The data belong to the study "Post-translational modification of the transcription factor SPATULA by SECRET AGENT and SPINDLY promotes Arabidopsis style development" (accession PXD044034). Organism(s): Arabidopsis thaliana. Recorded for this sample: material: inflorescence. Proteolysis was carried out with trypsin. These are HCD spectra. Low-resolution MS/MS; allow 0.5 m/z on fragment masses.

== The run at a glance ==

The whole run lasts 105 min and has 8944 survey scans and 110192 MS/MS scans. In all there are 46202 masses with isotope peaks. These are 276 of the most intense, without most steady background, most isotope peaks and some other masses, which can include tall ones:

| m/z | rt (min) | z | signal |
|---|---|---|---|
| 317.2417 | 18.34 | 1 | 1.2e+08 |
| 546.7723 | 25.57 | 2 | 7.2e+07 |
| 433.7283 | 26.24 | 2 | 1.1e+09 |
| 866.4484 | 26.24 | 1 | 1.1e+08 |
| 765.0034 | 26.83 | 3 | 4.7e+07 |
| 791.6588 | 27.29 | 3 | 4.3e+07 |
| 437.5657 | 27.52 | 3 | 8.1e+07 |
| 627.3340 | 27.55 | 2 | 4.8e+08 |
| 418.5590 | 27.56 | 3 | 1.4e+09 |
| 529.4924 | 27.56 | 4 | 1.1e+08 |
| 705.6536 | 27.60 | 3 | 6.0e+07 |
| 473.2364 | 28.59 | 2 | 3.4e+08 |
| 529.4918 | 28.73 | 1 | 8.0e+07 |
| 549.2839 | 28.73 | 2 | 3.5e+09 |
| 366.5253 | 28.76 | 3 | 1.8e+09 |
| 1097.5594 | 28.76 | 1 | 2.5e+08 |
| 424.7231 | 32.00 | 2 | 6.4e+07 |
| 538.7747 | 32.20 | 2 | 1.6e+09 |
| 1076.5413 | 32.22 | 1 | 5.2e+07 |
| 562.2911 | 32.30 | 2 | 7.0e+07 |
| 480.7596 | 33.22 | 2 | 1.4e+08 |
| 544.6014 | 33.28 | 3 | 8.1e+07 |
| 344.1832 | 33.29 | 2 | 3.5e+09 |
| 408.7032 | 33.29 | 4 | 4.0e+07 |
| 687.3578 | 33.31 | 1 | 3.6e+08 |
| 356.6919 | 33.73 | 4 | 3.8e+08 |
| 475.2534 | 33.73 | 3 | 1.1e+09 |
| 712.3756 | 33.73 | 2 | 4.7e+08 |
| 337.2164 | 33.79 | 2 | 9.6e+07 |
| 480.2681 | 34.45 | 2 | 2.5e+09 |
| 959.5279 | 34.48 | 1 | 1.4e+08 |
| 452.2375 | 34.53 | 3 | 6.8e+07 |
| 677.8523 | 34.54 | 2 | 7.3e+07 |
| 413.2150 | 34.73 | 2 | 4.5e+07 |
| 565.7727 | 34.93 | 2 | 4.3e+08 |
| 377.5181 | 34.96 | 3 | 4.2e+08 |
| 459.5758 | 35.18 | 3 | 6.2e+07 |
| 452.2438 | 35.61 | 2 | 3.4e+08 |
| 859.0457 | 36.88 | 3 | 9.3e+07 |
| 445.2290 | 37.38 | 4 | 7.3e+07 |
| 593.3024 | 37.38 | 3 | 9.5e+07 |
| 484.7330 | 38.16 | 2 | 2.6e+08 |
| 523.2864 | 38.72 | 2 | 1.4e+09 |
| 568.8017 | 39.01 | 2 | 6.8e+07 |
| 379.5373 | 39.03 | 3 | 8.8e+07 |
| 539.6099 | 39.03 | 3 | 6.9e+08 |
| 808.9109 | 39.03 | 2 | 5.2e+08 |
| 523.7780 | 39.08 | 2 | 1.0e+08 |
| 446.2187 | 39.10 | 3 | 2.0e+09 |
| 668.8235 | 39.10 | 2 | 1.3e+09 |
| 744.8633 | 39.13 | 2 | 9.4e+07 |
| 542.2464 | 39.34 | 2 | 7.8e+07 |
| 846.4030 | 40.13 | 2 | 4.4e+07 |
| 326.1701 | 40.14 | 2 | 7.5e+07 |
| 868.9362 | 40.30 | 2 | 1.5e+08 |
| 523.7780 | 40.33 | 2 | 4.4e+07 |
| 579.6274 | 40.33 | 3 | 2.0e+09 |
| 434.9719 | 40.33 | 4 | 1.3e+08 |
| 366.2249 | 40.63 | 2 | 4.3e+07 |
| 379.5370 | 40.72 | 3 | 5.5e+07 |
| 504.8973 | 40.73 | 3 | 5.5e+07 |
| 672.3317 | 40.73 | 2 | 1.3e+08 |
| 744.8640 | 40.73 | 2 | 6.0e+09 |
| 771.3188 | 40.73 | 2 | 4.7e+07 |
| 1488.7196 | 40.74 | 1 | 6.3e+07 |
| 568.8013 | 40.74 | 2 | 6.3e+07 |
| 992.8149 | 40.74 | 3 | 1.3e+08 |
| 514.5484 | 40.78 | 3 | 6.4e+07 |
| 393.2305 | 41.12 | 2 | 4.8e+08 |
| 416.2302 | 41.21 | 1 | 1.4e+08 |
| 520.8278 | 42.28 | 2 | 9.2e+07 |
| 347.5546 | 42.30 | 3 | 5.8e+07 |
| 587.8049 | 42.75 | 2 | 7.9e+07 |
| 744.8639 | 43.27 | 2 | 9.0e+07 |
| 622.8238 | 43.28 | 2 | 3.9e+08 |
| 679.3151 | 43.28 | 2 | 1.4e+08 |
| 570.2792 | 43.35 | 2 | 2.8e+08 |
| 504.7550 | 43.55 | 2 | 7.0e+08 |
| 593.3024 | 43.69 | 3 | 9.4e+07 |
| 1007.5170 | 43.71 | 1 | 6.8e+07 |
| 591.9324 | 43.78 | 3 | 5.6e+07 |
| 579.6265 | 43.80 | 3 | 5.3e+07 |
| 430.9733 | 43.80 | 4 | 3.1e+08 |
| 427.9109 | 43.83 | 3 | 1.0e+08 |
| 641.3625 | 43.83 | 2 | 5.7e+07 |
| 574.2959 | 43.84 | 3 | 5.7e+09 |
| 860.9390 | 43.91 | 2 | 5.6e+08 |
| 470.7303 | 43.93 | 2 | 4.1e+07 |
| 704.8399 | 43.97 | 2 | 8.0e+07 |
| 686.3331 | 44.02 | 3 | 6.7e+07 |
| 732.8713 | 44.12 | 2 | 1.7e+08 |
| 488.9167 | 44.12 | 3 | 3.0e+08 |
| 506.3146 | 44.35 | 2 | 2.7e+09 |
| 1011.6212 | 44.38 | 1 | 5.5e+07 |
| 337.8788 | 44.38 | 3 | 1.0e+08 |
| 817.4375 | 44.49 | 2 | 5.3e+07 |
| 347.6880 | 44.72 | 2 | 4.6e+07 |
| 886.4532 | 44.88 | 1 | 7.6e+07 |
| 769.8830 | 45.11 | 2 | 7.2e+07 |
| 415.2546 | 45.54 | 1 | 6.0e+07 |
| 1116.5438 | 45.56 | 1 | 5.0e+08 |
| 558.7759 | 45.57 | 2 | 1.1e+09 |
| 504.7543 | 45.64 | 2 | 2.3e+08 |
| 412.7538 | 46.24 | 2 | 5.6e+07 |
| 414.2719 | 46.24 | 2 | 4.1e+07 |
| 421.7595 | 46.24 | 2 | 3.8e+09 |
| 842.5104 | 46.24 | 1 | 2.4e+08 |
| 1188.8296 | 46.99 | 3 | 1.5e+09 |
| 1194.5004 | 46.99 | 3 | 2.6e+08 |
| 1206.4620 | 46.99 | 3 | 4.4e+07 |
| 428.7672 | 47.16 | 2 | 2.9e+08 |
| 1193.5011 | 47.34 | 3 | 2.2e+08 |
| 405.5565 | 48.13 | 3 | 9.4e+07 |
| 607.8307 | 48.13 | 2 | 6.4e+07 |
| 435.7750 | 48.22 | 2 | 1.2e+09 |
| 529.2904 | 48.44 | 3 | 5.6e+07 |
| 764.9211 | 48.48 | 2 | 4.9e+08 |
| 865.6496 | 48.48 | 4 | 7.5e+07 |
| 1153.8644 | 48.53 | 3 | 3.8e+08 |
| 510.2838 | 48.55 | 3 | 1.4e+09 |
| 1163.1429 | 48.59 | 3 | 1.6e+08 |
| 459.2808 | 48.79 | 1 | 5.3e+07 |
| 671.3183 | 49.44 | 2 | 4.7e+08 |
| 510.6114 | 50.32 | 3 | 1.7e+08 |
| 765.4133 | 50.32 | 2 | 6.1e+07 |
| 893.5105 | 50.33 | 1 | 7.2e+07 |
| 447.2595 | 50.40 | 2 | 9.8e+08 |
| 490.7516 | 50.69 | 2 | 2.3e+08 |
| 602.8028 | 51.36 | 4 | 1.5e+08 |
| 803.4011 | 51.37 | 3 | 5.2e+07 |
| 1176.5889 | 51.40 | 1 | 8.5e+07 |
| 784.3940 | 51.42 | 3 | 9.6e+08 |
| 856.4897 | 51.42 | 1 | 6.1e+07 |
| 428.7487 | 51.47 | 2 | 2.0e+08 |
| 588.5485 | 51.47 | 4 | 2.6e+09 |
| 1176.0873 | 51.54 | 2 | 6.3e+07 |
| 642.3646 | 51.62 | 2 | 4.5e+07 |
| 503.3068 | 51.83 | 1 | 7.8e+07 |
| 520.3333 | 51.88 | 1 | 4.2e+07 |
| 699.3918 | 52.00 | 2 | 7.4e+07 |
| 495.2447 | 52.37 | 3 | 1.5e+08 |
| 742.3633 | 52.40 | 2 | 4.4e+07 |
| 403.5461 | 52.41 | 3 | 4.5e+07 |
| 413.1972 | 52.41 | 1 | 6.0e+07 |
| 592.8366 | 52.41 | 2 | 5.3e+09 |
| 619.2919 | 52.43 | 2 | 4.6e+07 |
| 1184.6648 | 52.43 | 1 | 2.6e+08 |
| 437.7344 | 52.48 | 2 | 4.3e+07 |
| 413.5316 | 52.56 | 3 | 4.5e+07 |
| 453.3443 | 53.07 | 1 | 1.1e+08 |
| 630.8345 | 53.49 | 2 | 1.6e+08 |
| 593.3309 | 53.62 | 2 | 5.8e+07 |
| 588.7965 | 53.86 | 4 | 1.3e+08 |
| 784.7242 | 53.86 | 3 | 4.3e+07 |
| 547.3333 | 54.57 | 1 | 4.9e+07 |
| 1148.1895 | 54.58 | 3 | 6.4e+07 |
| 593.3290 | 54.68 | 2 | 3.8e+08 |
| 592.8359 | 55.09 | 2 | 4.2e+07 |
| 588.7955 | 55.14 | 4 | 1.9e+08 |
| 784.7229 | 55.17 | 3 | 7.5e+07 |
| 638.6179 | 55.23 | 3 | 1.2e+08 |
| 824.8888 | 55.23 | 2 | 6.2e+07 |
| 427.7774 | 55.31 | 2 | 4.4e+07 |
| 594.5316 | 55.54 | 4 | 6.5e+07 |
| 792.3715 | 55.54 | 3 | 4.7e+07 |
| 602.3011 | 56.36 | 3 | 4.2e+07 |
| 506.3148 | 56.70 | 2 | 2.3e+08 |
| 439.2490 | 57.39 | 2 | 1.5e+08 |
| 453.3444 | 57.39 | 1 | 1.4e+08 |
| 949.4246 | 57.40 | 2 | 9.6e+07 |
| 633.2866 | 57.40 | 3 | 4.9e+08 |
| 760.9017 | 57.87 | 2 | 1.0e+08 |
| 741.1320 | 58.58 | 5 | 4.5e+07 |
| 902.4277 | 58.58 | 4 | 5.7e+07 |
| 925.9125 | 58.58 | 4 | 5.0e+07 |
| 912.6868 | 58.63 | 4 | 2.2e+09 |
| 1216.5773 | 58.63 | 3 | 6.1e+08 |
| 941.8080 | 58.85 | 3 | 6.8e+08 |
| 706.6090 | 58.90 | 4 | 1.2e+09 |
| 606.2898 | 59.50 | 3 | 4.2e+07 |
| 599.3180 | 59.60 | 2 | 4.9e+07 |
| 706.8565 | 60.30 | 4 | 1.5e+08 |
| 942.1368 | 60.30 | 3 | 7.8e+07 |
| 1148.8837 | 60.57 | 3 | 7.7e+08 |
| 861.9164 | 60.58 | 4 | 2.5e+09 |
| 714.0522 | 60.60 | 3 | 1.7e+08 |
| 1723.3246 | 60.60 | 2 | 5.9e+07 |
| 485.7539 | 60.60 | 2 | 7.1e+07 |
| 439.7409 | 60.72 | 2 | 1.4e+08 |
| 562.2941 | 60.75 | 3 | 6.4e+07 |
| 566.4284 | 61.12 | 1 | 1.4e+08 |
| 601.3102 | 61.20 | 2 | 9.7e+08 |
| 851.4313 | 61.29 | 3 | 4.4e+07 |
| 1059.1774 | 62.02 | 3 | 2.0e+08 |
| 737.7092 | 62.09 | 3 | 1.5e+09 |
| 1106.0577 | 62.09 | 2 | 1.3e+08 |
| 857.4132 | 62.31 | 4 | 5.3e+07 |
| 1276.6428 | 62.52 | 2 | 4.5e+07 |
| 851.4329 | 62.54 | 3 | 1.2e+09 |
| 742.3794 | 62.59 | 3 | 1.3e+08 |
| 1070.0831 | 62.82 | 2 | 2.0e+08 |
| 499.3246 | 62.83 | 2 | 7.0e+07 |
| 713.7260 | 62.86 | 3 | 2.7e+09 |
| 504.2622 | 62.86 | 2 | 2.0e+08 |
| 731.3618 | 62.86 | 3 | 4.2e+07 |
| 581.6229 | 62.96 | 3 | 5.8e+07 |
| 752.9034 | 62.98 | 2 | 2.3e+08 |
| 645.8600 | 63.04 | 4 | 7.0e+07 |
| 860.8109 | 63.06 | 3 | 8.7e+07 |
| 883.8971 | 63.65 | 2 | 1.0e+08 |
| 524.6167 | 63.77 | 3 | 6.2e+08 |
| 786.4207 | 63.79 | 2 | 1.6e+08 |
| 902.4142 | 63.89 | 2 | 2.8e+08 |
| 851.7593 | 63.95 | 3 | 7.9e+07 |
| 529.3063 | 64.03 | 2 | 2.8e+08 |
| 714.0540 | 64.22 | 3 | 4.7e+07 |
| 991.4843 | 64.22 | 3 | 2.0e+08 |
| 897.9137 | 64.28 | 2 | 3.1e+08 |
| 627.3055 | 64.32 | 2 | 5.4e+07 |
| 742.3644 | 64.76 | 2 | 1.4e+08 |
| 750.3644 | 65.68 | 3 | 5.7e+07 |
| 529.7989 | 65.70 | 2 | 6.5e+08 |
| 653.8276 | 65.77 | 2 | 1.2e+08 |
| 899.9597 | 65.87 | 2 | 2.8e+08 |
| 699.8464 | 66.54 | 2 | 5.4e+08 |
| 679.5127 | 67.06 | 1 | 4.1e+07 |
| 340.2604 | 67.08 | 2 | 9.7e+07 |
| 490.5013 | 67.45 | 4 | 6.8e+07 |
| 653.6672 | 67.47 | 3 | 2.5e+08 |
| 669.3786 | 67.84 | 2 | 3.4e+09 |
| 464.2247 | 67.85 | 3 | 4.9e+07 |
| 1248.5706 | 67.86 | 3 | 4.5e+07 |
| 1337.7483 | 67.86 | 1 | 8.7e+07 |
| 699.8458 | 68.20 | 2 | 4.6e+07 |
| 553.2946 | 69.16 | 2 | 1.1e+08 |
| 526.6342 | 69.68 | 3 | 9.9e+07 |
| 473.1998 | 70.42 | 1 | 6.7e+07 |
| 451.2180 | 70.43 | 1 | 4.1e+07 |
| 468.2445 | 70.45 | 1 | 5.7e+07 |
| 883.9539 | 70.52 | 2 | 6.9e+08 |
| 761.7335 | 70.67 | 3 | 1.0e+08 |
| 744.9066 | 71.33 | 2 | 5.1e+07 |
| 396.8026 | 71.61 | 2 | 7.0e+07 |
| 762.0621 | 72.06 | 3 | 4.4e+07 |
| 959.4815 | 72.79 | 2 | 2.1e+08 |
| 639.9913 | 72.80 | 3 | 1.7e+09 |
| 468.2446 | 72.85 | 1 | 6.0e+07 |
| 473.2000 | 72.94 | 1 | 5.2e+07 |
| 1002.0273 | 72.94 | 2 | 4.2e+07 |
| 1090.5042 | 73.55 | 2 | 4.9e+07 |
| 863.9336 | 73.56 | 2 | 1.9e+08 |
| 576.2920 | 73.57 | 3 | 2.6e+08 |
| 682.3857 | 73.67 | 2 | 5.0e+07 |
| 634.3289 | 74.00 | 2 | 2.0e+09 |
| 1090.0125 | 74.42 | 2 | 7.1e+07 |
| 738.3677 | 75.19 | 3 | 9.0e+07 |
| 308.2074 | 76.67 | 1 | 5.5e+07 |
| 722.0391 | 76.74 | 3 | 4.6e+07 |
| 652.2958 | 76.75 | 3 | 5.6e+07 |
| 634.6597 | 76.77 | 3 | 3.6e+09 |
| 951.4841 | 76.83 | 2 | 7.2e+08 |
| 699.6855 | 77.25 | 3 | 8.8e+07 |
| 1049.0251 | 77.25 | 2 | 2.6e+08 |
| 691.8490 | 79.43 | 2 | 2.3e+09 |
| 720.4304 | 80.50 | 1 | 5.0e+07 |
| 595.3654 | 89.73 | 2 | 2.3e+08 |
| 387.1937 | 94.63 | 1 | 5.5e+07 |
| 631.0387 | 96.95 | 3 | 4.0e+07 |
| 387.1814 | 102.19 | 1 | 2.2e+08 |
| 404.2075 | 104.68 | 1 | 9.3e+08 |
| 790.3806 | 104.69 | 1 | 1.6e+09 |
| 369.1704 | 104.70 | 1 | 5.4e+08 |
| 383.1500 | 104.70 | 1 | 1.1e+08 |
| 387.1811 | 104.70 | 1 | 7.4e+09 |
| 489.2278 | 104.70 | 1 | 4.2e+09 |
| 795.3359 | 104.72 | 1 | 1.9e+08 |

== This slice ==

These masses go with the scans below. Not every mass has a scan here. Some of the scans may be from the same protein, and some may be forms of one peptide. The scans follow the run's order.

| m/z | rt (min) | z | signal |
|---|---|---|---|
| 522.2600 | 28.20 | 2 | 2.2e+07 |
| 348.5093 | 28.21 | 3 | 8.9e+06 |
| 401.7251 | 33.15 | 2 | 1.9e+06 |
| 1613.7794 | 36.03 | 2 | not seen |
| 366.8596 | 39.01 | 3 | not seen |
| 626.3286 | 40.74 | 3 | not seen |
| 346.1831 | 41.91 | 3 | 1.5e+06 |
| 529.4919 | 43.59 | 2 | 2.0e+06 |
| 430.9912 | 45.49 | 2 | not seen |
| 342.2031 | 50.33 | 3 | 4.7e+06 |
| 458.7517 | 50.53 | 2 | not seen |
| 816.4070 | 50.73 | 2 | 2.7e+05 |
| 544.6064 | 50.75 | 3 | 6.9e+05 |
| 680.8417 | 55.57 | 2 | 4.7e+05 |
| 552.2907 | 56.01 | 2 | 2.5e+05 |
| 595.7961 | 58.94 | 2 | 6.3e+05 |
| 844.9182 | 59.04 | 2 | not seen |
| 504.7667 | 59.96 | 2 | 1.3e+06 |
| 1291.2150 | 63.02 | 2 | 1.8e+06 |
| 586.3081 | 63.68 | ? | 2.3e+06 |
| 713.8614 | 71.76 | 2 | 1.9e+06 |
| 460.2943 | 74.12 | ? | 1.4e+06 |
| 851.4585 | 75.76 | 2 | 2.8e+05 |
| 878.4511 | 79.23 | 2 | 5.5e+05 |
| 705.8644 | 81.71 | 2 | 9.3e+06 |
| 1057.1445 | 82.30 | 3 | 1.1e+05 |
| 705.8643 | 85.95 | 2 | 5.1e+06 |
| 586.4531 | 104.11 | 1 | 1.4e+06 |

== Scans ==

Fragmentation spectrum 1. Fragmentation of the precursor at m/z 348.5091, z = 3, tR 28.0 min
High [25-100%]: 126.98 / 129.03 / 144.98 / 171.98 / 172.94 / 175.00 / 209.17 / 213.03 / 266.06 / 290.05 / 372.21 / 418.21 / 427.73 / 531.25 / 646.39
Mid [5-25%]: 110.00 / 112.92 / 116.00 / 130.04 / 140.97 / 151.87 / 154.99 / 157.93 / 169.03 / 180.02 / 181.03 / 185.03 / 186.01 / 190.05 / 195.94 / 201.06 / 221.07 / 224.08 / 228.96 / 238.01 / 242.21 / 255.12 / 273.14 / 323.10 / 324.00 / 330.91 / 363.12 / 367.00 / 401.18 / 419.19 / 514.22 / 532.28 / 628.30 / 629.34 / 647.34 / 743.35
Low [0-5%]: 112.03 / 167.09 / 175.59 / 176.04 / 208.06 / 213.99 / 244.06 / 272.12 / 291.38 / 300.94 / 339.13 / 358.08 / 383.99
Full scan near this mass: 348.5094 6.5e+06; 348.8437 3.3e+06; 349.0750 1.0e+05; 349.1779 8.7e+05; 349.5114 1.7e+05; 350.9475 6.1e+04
Top hit: DGQPDLKDR
Estimated confidence: almost certain
Also possible: none
Marked peaks: 175.00 [y1]; 418.21 [y3]; 646.39 [y5]; 531.25 [y4]; 290.05 [y2]; 372.21 [y6 2+]; 266.06 [y4 2+]; 172.94 [b2]; 144.98 [a2]; 532.28 [y4 M+1]; 647.34 [y5 M+1]; 743.35 [y6]; 419.19 [y3 M+1]; 154.99 [b2-H2O]; 401.18 [y3-NH3]; 514.22 [y4-NH3]; 273.14 [a3 or y2-NH3]; 628.30 [y5-H2O]; 272.12 [y2-H2O]; 300.94 [b3]

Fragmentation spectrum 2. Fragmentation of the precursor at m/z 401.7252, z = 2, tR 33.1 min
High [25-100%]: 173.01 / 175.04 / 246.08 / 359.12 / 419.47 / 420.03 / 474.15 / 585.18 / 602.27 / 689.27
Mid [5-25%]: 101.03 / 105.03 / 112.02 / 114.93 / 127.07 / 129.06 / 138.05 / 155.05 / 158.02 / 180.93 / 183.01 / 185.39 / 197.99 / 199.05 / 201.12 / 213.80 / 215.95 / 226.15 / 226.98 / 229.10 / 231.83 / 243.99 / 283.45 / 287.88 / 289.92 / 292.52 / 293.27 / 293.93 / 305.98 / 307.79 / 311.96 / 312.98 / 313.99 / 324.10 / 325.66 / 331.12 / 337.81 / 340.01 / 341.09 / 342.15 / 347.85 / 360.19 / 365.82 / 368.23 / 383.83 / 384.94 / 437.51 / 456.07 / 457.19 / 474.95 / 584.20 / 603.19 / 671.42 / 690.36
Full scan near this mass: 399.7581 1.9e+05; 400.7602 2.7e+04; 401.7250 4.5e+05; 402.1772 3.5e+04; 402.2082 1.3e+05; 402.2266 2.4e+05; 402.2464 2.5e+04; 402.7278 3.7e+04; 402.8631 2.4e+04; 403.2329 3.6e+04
Top hit: SIENAIR
Estimated confidence: about even
Also possible: ISAGDALR (less likely)
Marked peaks (top candidate): 359.12 [y3]; 175.04 [y1]; 602.27 [y5]; 173.01 [a2]; 201.12 [b2]; 342.15 [y3-NH3]; 158.02 [y1-NH3]; 360.19 [y3 M+1]; 603.19 [y5 M+1]; 311.96 [b3-H2O]; 183.01 [b2-H2O]

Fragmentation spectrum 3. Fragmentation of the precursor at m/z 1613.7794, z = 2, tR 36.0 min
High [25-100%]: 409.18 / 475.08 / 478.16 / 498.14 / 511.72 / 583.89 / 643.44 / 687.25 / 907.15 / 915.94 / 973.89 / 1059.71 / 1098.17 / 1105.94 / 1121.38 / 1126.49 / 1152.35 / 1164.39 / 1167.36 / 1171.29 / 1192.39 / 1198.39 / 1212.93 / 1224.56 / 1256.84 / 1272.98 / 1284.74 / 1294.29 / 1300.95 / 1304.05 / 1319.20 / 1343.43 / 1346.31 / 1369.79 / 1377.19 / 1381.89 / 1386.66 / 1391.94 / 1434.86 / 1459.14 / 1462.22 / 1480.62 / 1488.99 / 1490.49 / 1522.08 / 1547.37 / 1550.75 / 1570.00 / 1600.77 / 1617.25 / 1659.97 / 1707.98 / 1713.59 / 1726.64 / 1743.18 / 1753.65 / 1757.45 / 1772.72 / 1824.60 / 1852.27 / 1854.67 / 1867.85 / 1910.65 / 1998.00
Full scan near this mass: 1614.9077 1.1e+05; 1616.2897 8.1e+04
Top hit: no peptide assigned

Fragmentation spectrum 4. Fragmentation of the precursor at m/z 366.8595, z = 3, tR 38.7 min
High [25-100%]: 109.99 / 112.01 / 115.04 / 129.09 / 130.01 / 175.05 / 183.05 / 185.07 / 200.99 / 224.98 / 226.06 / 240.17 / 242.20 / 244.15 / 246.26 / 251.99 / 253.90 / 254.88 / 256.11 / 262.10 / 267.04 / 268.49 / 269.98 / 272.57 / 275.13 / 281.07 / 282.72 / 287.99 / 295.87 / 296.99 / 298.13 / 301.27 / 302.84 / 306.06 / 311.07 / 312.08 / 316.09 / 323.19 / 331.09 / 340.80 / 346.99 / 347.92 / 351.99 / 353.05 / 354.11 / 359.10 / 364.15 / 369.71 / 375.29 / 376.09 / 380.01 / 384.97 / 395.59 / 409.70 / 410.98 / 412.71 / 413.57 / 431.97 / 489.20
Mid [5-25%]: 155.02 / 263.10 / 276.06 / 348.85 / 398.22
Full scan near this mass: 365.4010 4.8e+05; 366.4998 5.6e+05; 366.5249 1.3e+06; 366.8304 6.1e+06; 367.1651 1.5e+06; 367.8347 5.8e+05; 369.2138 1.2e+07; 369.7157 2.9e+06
Top hit: SSSGGFVKSNK selected as M+1
Estimated confidence: highly likely
Also possible: none
Marked peaks: 262.10 [b3 or b6 2+]; 376.09 [b5 or b8 2+]; 175.05 [b2]

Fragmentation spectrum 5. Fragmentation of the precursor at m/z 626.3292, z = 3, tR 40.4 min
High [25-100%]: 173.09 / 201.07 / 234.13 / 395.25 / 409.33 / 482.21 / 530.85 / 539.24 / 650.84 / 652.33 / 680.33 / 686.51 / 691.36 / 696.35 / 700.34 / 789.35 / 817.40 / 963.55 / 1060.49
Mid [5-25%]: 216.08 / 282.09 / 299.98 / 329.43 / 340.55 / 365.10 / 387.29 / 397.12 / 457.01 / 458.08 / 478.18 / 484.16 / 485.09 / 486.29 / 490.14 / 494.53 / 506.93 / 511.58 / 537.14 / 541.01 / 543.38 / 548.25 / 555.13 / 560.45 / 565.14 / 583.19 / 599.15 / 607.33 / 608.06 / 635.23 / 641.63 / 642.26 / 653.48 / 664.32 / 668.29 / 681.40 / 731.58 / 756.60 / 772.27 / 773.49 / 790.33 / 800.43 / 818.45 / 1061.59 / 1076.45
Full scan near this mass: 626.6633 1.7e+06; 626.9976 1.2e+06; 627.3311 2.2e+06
Top hit: WLPAMSERVTRM(ox)VQR selected as M+1
Estimated confidence: about even
Also possible: none
Marked peaks: 789.35 [y13 2+]; 686.51 [b6]; 397.12 [b3]; 486.29 [b8 2+]; 668.29 [b6-H2O]; 599.15 [b5]; 282.09 [b2-H2O]; 664.32 [b11 2+]

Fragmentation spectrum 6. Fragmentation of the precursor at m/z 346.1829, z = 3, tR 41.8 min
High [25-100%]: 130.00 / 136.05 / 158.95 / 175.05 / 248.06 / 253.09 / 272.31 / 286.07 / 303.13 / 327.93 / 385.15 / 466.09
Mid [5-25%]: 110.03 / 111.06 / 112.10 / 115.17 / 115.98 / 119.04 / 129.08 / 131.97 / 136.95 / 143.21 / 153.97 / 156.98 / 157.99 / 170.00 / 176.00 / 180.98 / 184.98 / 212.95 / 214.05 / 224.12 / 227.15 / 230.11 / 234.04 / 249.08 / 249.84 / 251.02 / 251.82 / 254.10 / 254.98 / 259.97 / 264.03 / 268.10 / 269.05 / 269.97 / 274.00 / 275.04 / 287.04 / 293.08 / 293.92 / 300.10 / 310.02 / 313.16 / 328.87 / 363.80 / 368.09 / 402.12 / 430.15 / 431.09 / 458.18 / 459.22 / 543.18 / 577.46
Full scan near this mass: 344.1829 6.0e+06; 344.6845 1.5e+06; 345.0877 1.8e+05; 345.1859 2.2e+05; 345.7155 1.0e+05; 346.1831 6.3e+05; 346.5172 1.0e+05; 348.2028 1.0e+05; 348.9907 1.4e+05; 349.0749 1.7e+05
Top hit: IRDWYQR
Estimated confidence: about even
Also possible: none
Marked peaks: 136.05 [Imm-Y]; 385.15 [b3]; 303.13 [y2]; 286.07 [b4 2+]; 175.05 [y1]; 158.95 [Imm-W]; 466.09 [y3]

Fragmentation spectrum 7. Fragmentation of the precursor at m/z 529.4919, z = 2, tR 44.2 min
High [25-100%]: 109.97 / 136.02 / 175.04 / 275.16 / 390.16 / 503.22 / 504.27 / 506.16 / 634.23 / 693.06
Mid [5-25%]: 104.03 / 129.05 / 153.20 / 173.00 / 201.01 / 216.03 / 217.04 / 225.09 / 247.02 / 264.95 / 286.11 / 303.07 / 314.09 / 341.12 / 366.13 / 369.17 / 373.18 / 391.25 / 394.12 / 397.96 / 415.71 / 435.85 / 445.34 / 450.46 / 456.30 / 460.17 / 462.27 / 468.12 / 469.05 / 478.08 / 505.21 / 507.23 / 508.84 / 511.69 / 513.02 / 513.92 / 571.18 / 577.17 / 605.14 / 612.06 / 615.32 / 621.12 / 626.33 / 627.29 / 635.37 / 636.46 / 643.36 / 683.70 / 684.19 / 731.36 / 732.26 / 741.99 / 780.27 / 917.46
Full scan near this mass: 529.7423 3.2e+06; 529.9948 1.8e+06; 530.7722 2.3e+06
Top hit: unidentified

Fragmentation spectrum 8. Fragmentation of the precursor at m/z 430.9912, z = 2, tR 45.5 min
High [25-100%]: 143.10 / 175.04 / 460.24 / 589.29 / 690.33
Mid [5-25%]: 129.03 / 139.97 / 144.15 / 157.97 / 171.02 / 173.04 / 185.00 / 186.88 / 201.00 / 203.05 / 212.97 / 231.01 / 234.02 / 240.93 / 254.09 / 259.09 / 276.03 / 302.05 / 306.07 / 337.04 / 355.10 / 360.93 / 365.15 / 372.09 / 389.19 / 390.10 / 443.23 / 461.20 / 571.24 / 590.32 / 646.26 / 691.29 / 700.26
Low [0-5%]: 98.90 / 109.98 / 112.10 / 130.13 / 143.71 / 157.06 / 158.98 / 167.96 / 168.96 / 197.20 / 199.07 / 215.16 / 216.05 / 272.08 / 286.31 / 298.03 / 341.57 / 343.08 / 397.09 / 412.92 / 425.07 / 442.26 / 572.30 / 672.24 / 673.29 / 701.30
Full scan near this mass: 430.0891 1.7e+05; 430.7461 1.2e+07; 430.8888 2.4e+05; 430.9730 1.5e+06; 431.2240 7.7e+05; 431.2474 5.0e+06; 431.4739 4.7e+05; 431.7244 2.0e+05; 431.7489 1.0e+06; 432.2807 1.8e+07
Top hit: no reliable match

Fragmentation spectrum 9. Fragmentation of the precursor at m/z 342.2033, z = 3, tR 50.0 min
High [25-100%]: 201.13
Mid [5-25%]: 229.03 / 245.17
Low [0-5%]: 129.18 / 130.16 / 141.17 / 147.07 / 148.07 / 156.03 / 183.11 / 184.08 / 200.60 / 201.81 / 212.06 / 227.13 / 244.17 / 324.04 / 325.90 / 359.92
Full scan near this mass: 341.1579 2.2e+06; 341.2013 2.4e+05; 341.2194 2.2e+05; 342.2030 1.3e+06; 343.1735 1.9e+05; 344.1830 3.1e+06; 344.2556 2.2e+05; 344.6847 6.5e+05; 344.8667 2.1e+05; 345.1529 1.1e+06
Top hit: unknown

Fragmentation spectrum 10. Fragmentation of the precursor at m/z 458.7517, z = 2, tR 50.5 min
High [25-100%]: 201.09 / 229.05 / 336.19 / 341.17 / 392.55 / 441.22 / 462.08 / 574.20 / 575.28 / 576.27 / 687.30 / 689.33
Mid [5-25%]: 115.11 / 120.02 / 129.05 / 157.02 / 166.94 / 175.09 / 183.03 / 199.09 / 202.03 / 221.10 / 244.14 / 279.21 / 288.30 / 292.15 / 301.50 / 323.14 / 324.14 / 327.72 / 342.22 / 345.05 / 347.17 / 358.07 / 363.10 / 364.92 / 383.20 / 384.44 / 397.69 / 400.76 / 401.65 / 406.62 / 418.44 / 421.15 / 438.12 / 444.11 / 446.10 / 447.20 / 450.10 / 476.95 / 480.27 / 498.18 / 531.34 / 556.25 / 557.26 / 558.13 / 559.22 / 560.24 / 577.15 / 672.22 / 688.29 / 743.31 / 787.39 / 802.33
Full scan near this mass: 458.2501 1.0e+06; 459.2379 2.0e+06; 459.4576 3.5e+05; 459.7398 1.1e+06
Top hit: DLIVDQGR selected as M+1
Estimated confidence: more likely than not
Also possible: NNLTIWR (less likely)
Marked peaks (top candidate): 201.09 [a2]; 574.20 [y5]; 687.30 [y6]; 441.22 [b4]; 229.05 [b2]; 688.29 [y6 M+1]; 175.09 [y1]; 557.26 [y5-NH3]; 400.76 [y7 2+]; 157.02 [y1-H2O]

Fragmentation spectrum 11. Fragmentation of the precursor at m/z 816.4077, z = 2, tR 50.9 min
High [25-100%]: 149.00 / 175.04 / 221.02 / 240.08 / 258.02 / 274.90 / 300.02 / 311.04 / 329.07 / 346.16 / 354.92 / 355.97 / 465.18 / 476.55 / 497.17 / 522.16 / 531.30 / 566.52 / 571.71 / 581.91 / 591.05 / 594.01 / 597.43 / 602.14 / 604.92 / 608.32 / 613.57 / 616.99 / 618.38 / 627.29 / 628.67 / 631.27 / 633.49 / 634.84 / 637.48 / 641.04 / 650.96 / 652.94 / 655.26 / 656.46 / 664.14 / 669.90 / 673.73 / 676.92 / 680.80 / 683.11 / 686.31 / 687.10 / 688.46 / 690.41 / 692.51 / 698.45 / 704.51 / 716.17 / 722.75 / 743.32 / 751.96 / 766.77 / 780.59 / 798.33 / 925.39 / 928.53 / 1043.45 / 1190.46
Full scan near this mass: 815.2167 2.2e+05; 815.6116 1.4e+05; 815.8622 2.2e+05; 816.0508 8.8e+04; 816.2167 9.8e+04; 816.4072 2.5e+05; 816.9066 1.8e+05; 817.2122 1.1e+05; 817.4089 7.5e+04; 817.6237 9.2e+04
Relative to scan 1, this peptide measures about 588.30 Da heavier. Recurring here: that scan's y1, y4 and y6.
Top hit: EQALFDGQPDLKDR
Estimated confidence: almost certain
Also possible: none
Marked peaks: 743.32 [y6]; 928.53 [y8]; 240.08 [b2-H2O]; 1190.46 [y10]; 311.04 [b3-H2O]; 175.04 [y1]; 531.30 [y4]; 1043.45 [y9]; 258.02 [b2]; 522.16 [y9 2+]; 329.07 [b3]; 751.96 [y13 2+]

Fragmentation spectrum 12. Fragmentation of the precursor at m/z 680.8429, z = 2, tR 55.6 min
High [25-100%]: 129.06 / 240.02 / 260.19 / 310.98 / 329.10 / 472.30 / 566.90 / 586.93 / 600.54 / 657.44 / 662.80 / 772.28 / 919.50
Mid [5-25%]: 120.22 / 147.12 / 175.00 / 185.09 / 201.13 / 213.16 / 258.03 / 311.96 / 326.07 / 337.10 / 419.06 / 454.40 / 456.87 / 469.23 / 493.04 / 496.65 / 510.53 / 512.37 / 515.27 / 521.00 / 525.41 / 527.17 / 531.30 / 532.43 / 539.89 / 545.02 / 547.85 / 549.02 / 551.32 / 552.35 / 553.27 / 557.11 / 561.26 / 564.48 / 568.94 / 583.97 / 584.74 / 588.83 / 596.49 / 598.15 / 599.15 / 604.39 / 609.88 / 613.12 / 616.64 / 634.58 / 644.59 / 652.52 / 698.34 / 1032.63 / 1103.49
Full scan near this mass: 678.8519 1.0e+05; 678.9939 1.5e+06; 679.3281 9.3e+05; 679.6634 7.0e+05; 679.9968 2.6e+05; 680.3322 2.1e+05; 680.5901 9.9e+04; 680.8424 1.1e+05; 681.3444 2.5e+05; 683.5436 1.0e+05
Compared with scan 11, the neutral mass is about 271.13 Da lighter. The peaks in common include scan 11's b2 and b3. Moved by the same mass: scan 11's y4 to 260.19 (y2 here), y6 to 472.30 (y4 here), y8 to 657.44 (y6 here), y9 to 772.28 (y7 here), y10 to 919.50 (y8 here).
Top hit: EQALFDGQPDLK
Estimated confidence: almost certain
Also possible: none
Marked peaks: 472.30 [y4]; 310.98 [b3-H2O]; 240.02 [b2-H2O]; 919.50 [y8]; 129.06 [y1-H2O]; 772.28 [y7]; 260.19 [y2]; 329.10 [b3]; 657.44 [y6]; 600.54 [y5]; 258.03 [b2]; 1032.63 [y9]; 1103.49 [y10]; 552.35 [y10 2+]; 561.26 [a5]; 147.12 [y1]; 120.22 [Imm-F]

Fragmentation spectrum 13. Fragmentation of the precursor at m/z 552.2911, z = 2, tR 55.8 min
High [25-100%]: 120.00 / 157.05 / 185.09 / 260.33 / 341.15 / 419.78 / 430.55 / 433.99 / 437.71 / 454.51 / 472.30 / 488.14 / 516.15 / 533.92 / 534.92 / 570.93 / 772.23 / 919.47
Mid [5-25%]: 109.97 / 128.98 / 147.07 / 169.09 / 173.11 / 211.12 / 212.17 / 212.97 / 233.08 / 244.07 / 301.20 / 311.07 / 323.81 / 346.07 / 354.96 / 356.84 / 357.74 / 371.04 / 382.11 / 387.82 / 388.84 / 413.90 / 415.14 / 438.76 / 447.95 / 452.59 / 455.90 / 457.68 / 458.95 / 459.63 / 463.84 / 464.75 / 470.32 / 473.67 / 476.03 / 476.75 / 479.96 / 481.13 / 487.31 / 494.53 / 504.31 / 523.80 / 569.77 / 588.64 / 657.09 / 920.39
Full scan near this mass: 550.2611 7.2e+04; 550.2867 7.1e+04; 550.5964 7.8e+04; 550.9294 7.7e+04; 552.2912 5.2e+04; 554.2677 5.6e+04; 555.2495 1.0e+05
Against scan 12, this peptide measures about 257.10 Da lighter. Shared peaks include scan 12's y1, y2, y4, y7 and y8.
Top hit: ALFDGQPDLK
Estimated confidence: almost certain
Also possible: none
Marked peaks: 472.30 [y4]; 120.00 [Imm-F]; 157.05 [a2]; 260.33 [y2]; 772.23 [y7]; 919.47 [y8]; 185.09 [b2]; 147.07 [y1]; 504.31 [b5]; 920.39 [y8 M+1]

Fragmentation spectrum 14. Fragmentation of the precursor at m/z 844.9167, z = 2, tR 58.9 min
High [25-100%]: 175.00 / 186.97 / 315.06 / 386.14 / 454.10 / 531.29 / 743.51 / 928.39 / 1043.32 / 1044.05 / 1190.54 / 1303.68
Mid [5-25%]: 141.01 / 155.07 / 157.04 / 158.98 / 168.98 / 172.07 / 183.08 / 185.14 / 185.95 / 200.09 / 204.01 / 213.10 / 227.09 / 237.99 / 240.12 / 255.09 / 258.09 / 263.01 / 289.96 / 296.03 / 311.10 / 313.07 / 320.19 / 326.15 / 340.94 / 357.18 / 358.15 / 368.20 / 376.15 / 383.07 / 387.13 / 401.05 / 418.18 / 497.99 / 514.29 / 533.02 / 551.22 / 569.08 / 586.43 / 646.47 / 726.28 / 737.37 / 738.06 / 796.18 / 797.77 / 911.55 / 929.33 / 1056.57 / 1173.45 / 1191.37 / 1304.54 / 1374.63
Relative to scan 11, the neutral mass is about 57.02 Da heavier. Shared peaks include scan 11's y1, y4, y6, y8 and y10. Moved by the same mass: that scan's b2 to 315.06 (b3 here), b3 to 386.14 (b4 here).
Top hit: GEQALFDGQPDLKDR
Estimated confidence: almost certain
Also possible: none
Marked peaks: 315.06 [b3]; 531.29 [y4]; 743.51 [y6]; 928.39 [y8]; 175.00 [y1]; 1190.54 [y10]; 386.14 [b4]; 186.97 [b2]; 1303.68 [y11]; 1043.32 [y9 or b10]; 1374.63 [y12]; 158.98 [a2]; 1191.37 [y10 M+1]; 289.96 [y2]; 157.04 [y1-H2O]; 418.18 [y3]; 726.28 [y6-NH3]; 387.13 [b4 M+1]; 1173.45 [y10-NH3]; 1304.54 [y11 M+1]; 168.98 [b2-H2O]

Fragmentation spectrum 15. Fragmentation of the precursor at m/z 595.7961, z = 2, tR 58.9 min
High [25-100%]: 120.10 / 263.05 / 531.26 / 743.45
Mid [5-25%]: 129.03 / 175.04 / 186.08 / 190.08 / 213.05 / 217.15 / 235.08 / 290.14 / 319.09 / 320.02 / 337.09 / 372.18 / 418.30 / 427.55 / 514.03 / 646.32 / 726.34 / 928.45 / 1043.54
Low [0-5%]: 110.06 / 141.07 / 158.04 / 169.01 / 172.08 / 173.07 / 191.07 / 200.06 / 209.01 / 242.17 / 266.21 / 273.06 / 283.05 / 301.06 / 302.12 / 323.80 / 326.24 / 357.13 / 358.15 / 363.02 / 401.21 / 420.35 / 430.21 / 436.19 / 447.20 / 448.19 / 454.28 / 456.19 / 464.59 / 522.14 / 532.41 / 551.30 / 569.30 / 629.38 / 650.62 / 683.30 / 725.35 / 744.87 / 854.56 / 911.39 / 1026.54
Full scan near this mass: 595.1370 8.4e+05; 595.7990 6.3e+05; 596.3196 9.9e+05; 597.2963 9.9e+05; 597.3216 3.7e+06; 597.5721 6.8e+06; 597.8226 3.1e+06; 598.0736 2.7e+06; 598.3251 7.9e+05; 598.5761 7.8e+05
Relative to scan 1, this peptide measures about 147.07 Da heavier. Recurring here: that scan's y1, y2, y3, y4, y5, y6 and y6 2+. Moved by the same mass: that scan's b2 to 320.02 (b3 here), b3 to 448.19 (b4 here).
Top hit: FDGQPDLKDR
Estimated confidence: almost certain
Also possible: none
Marked peaks: 743.45 [y6]; 531.26 [y4]; 263.05 [b2]; 175.04 [y1]; 235.08 [a2]; 928.45 [y8]; 372.18 [y6 2+]; 646.32 [y5]; 320.02 [b3]; 418.30 [y3]; 1043.54 [y9]; 726.34 [y6-NH3]; 290.14 [y2]; 911.39 [y8-NH3]; 532.41 [y4 M+1]; 323.80 [y5 2+]; 401.21 [y3-NH3]; 725.35 [y6-H2O]; 629.38 [y5-NH3]; 273.06 [y2-NH3]; 448.19 [b4]

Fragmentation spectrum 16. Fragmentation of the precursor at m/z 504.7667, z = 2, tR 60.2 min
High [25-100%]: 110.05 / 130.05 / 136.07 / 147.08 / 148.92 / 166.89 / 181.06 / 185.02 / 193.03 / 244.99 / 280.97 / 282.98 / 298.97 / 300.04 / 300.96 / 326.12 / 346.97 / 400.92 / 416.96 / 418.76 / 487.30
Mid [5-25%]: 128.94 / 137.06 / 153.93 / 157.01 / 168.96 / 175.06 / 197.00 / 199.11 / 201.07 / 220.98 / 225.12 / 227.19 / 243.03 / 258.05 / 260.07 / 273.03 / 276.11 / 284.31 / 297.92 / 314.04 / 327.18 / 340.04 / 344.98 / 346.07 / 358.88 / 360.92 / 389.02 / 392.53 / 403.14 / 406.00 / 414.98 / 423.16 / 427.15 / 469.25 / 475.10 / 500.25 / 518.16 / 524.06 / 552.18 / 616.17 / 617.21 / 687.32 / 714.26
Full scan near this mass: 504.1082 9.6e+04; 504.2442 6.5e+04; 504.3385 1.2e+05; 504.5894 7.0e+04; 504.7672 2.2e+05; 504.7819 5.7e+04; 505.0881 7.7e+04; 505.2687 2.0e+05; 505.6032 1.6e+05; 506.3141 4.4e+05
Top hit: DEVIEYLK
Estimated confidence: almost certain
Also possible: none
Marked peaks: 244.99 [b2]; 136.07 [Imm-Y]; 147.08 [y1]; 326.12 [b3-H2O]; 423.16 [y3]; 260.07 [y2]; 552.18 [y4]

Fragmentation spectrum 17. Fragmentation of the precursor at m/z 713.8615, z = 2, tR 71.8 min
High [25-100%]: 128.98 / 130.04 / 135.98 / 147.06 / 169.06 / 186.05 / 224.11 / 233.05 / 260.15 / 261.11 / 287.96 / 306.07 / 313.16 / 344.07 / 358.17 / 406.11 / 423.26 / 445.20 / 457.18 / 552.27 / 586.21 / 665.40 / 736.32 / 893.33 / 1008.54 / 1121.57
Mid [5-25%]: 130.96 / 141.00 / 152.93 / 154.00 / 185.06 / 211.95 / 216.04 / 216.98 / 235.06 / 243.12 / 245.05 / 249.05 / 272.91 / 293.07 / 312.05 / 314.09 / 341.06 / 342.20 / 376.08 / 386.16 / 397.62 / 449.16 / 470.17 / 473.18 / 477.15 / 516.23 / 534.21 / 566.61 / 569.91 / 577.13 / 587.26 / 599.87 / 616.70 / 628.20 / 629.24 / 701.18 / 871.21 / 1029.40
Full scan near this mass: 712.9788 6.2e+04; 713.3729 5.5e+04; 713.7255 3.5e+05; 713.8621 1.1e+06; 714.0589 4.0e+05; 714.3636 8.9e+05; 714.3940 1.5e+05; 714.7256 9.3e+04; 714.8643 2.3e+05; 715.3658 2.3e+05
Relative to scan 16, the neutral mass is about 418.19 Da heavier. The peaks in common include scan 16's y1, y2, y3 and y4.
Top hit: ASM(ox)LDEVIEYLK
Estimated confidence: almost certain
Also possible: none
Marked peaks: 423.26 [y3]; 1008.54 [y8]; 1121.57 [y9]; 552.27 [y4]; 147.06 [y1]; 128.98 [y1-H2O]; 893.33 [y7]; 260.15 [y2]; 306.07 [b3]; 665.40 [y5]; 135.98 [Imm-Y]; 243.12 [y2-NH3]; 516.23 [b5-H2O]; 534.21 [b5]; 141.00 [b2-H2O]

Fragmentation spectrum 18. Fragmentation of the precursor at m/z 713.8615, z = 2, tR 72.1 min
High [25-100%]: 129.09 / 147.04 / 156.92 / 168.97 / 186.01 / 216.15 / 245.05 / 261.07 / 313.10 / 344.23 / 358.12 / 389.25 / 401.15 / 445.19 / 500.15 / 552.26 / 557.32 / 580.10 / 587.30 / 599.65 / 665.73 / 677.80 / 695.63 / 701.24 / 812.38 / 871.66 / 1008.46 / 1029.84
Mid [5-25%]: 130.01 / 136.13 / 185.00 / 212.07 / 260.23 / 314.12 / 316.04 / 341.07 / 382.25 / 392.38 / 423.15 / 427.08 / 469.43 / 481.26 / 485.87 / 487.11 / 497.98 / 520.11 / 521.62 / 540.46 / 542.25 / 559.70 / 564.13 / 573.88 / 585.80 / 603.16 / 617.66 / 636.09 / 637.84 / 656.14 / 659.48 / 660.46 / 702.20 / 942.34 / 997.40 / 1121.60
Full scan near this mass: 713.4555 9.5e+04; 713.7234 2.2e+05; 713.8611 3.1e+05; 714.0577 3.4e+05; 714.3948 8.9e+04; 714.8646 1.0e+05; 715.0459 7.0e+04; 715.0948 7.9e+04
The same precursor as scan 17 and at about the same time. Shared peaks include scan 17's y1, y2, y3, y4, y8 and y9.
Top hit: ASM(ox)LDEVIEYLK
Estimated confidence: highly likely
Also possible: none
Marked peaks: 129.09 [y1-H2O]; 147.04 [y1]; 401.15 [b4-H2O]; 1008.46 [y8]; 552.26 [y4]; 423.15 [y3]; 1121.60 [y9]; 260.23 [y2]; 136.13 [Imm-Y]

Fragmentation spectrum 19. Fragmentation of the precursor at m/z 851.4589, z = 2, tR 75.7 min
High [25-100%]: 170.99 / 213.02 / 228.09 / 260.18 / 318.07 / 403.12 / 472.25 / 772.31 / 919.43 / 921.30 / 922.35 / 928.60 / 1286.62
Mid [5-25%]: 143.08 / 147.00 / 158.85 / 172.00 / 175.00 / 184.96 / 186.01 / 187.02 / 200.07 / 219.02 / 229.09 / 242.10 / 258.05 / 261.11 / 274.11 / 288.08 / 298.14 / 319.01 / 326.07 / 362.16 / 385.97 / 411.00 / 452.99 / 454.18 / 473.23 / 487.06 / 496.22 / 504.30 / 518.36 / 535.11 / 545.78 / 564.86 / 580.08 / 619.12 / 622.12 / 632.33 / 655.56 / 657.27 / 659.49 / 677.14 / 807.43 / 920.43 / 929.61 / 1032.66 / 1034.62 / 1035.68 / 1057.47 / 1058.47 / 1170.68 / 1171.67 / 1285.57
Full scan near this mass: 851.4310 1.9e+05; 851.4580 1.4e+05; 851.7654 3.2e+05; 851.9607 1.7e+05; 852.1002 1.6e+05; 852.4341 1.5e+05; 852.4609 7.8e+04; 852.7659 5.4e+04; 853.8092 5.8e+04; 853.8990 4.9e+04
Top hit: AVFVDLEPTVIDEVR
Estimated confidence: almost certain
Also possible: none
Marked peaks: 928.60 [y8]; 170.99 [b2]; 403.12 [y3]; 318.07 [b3]; 1285.57 [y11]; 143.08 [a2]; 1057.47 [y9]; 929.61 [y8 M+1]; 175.00 [y1]; 1170.68 [y10]; 274.11 [y2]

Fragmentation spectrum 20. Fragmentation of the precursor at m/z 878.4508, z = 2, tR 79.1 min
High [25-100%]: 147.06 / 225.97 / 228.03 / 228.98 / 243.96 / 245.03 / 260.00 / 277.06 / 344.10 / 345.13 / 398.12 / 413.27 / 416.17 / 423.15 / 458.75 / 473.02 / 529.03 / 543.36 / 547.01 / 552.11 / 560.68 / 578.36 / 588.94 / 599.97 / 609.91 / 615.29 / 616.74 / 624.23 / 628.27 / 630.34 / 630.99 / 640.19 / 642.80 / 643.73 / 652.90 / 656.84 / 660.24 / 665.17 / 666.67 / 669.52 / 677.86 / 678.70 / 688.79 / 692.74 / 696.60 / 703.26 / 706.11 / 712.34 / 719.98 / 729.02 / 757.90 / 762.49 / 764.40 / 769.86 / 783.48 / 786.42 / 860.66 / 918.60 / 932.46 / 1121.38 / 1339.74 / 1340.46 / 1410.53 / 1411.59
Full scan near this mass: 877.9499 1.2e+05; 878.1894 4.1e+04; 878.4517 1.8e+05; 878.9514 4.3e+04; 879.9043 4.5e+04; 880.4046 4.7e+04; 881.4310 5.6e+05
Top hit: TDKASMLDEVIEYLK selected as M+1
Estimated confidence: almost certain
Also possible: none
Marked peaks: 416.17 [b4]; 423.15 [y3]; 552.11 [y4]; 147.06 [y1]; 260.00 [y2]; 345.13 [b3]; 398.12 [b4-H2O]; 1410.53 [y12]; 1411.59 [y12 M+1]; 764.40 [y6]; 1339.74 [y11]; 769.86 [y13 2+]

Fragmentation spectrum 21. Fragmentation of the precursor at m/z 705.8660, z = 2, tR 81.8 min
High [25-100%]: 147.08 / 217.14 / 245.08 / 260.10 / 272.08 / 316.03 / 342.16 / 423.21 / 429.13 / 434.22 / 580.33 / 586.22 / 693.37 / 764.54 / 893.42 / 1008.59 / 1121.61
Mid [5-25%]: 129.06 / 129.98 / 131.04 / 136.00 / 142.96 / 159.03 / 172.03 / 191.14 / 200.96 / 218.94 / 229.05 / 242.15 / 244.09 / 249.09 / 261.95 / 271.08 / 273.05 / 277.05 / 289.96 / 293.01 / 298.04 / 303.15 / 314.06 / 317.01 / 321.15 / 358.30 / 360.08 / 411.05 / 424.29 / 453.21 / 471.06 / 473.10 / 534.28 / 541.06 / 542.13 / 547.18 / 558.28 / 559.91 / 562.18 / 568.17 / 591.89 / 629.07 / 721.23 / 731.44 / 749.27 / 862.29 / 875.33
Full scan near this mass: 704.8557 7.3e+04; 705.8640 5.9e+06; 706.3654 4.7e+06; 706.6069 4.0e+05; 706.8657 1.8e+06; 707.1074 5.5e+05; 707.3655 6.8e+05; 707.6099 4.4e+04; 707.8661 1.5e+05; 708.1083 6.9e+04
Against scan 17, this peptide measures about 15.99 Da lighter. The peaks in common include scan 17's y1, y2, y3, y7, y8 and y9. Shifted by that mass: that scan's b3 to 289.96.
Top hit: ASMLDEVIEYLK
Estimated confidence: almost certain
Also possible: none
Marked peaks: 272.08 [b3-H2O]; 1008.59 [y8]; 1121.61 [y9]; 423.21 [y3]; 764.54 [y6]; 147.08 [y1]; 260.10 [y2]; 893.42 [y7]; 129.98 [y1-NH3]; 289.96 [b3]; 159.03 [b2]; 534.28 [y4-H2O]; 129.06 [y1-H2O]; 242.15 [y2-H2O]; 424.29 [y3 M+1]; 136.00 [Imm-Y]; 629.07 [b6-H2O]; 261.95 [a3]

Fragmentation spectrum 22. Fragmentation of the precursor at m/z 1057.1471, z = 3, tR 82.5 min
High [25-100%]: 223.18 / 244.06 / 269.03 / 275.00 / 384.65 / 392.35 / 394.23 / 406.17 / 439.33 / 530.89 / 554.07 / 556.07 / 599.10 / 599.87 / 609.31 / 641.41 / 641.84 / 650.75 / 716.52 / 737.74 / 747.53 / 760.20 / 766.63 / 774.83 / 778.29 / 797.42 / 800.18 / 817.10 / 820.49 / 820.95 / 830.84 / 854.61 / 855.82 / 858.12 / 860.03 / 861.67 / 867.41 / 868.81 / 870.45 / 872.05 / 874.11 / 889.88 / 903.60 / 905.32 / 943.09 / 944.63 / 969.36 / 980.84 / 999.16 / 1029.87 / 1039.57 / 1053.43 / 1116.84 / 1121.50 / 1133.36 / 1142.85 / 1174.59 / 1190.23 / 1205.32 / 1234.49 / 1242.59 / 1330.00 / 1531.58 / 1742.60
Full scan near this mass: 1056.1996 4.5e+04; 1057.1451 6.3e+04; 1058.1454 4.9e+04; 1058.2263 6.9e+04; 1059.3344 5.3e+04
Top hit: none found

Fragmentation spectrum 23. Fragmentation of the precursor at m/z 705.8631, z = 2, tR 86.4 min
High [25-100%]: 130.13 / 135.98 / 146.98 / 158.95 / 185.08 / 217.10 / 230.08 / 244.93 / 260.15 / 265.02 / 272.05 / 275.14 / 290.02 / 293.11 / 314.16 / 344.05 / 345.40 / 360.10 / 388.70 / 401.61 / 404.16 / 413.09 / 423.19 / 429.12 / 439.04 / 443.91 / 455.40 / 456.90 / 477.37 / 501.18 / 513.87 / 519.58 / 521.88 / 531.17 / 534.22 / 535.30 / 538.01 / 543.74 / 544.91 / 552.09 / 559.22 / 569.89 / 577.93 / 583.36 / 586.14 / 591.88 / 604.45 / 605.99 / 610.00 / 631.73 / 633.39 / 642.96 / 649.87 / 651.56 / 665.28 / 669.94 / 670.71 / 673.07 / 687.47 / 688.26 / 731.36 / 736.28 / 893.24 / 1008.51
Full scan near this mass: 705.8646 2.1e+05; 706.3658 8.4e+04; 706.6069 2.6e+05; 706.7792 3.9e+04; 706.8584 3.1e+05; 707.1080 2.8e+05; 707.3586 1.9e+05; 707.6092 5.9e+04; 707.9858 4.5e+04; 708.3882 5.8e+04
The same precursor as scan 21, but 5 min later. Shared peaks include that scan's b2, b3, y1, y2, y3 and y8.
Top hit: ASMLDEVIEYLK
Estimated confidence: almost certain
Also possible: none
Marked peaks: 272.05 [b3-H2O]; 1008.51 [y8]; 146.98 [y1]; 552.09 [y4]; 423.19 [y3]; 260.15 [y2]; 135.98 [Imm-Y]; 158.95 [b2]; 665.28 [y5]; 290.02 [b3]

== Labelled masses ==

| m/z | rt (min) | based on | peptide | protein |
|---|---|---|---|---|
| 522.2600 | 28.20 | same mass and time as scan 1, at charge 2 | DGQPDLKDR | SPT |
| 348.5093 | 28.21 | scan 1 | DGQPDLKDR | SPT |
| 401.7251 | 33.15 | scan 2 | SIENAIR (only a guess) | - |
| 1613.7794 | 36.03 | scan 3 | not assigned | - |
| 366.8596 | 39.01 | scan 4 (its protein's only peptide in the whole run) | SSSGGFVKSNK selected as M+1 | MNJ8.11 (rests on one peptide) |
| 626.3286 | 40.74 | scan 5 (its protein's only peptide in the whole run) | WLPAMSERVTRM(ox)VQR selected as M+1 (only a guess) | lacZ, if the peptide is right (rests on one peptide) |
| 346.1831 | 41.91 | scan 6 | IRDWYQR (only a guess) | KRT14 of Homo sapiens (or a close relative), a contaminant, if the peptide is right |
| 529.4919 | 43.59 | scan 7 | not assigned | - |
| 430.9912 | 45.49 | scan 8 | not assigned | - |
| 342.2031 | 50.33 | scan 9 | not assigned | - |
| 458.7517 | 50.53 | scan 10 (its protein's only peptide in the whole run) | DLIVDQGR selected as M+1 (uncertain) | hypothetical protein (A0A7G2EPD4), if the peptide is right (rests on one peptide) |
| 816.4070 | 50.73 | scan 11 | EQALFDGQPDLKDR | SPT |
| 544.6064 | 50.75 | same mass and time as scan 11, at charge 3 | EQALFDGQPDLKDR | SPT |
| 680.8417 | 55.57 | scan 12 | EQALFDGQPDLK | SPT |
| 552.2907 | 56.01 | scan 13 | ALFDGQPDLK | SPT |
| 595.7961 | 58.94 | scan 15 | FDGQPDLKDR | SPT |
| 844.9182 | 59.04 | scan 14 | GEQALFDGQPDLKDR | SPT |
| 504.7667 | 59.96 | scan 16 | DEVIEYLK | UNE10 |
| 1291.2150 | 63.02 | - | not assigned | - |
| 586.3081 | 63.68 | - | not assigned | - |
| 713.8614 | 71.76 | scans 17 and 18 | ASM(ox)LDEVIEYLK | UNE10 |
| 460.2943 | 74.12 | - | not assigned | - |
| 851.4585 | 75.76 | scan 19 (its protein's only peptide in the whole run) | AVFVDLEPTVIDEVR | TUBA2 (or a close relative) (rests on one peptide) |
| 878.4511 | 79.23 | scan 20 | TDKASMLDEVIEYLK selected as M+1 | UNE10 |
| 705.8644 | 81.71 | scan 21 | ASMLDEVIEYLK | UNE10 |
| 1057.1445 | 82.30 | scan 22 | not assigned | - |
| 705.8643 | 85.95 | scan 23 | ASMLDEVIEYLK | UNE10 |
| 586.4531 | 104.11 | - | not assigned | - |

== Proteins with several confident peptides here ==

- Scans 1, 11, 12, 13, 14 and 15: 6 peptides of Transcription factor SPATULA (SPT, Q9FUA4). These scans cover residues 357-371 of its 373 residues.
- Scans 16, 17, 18, 20, 21 and 23: 3 peptides of Transcription factor UNE10 (UNE10, Q8GZ38). These scans cover residues 246-260 of its 399 residues.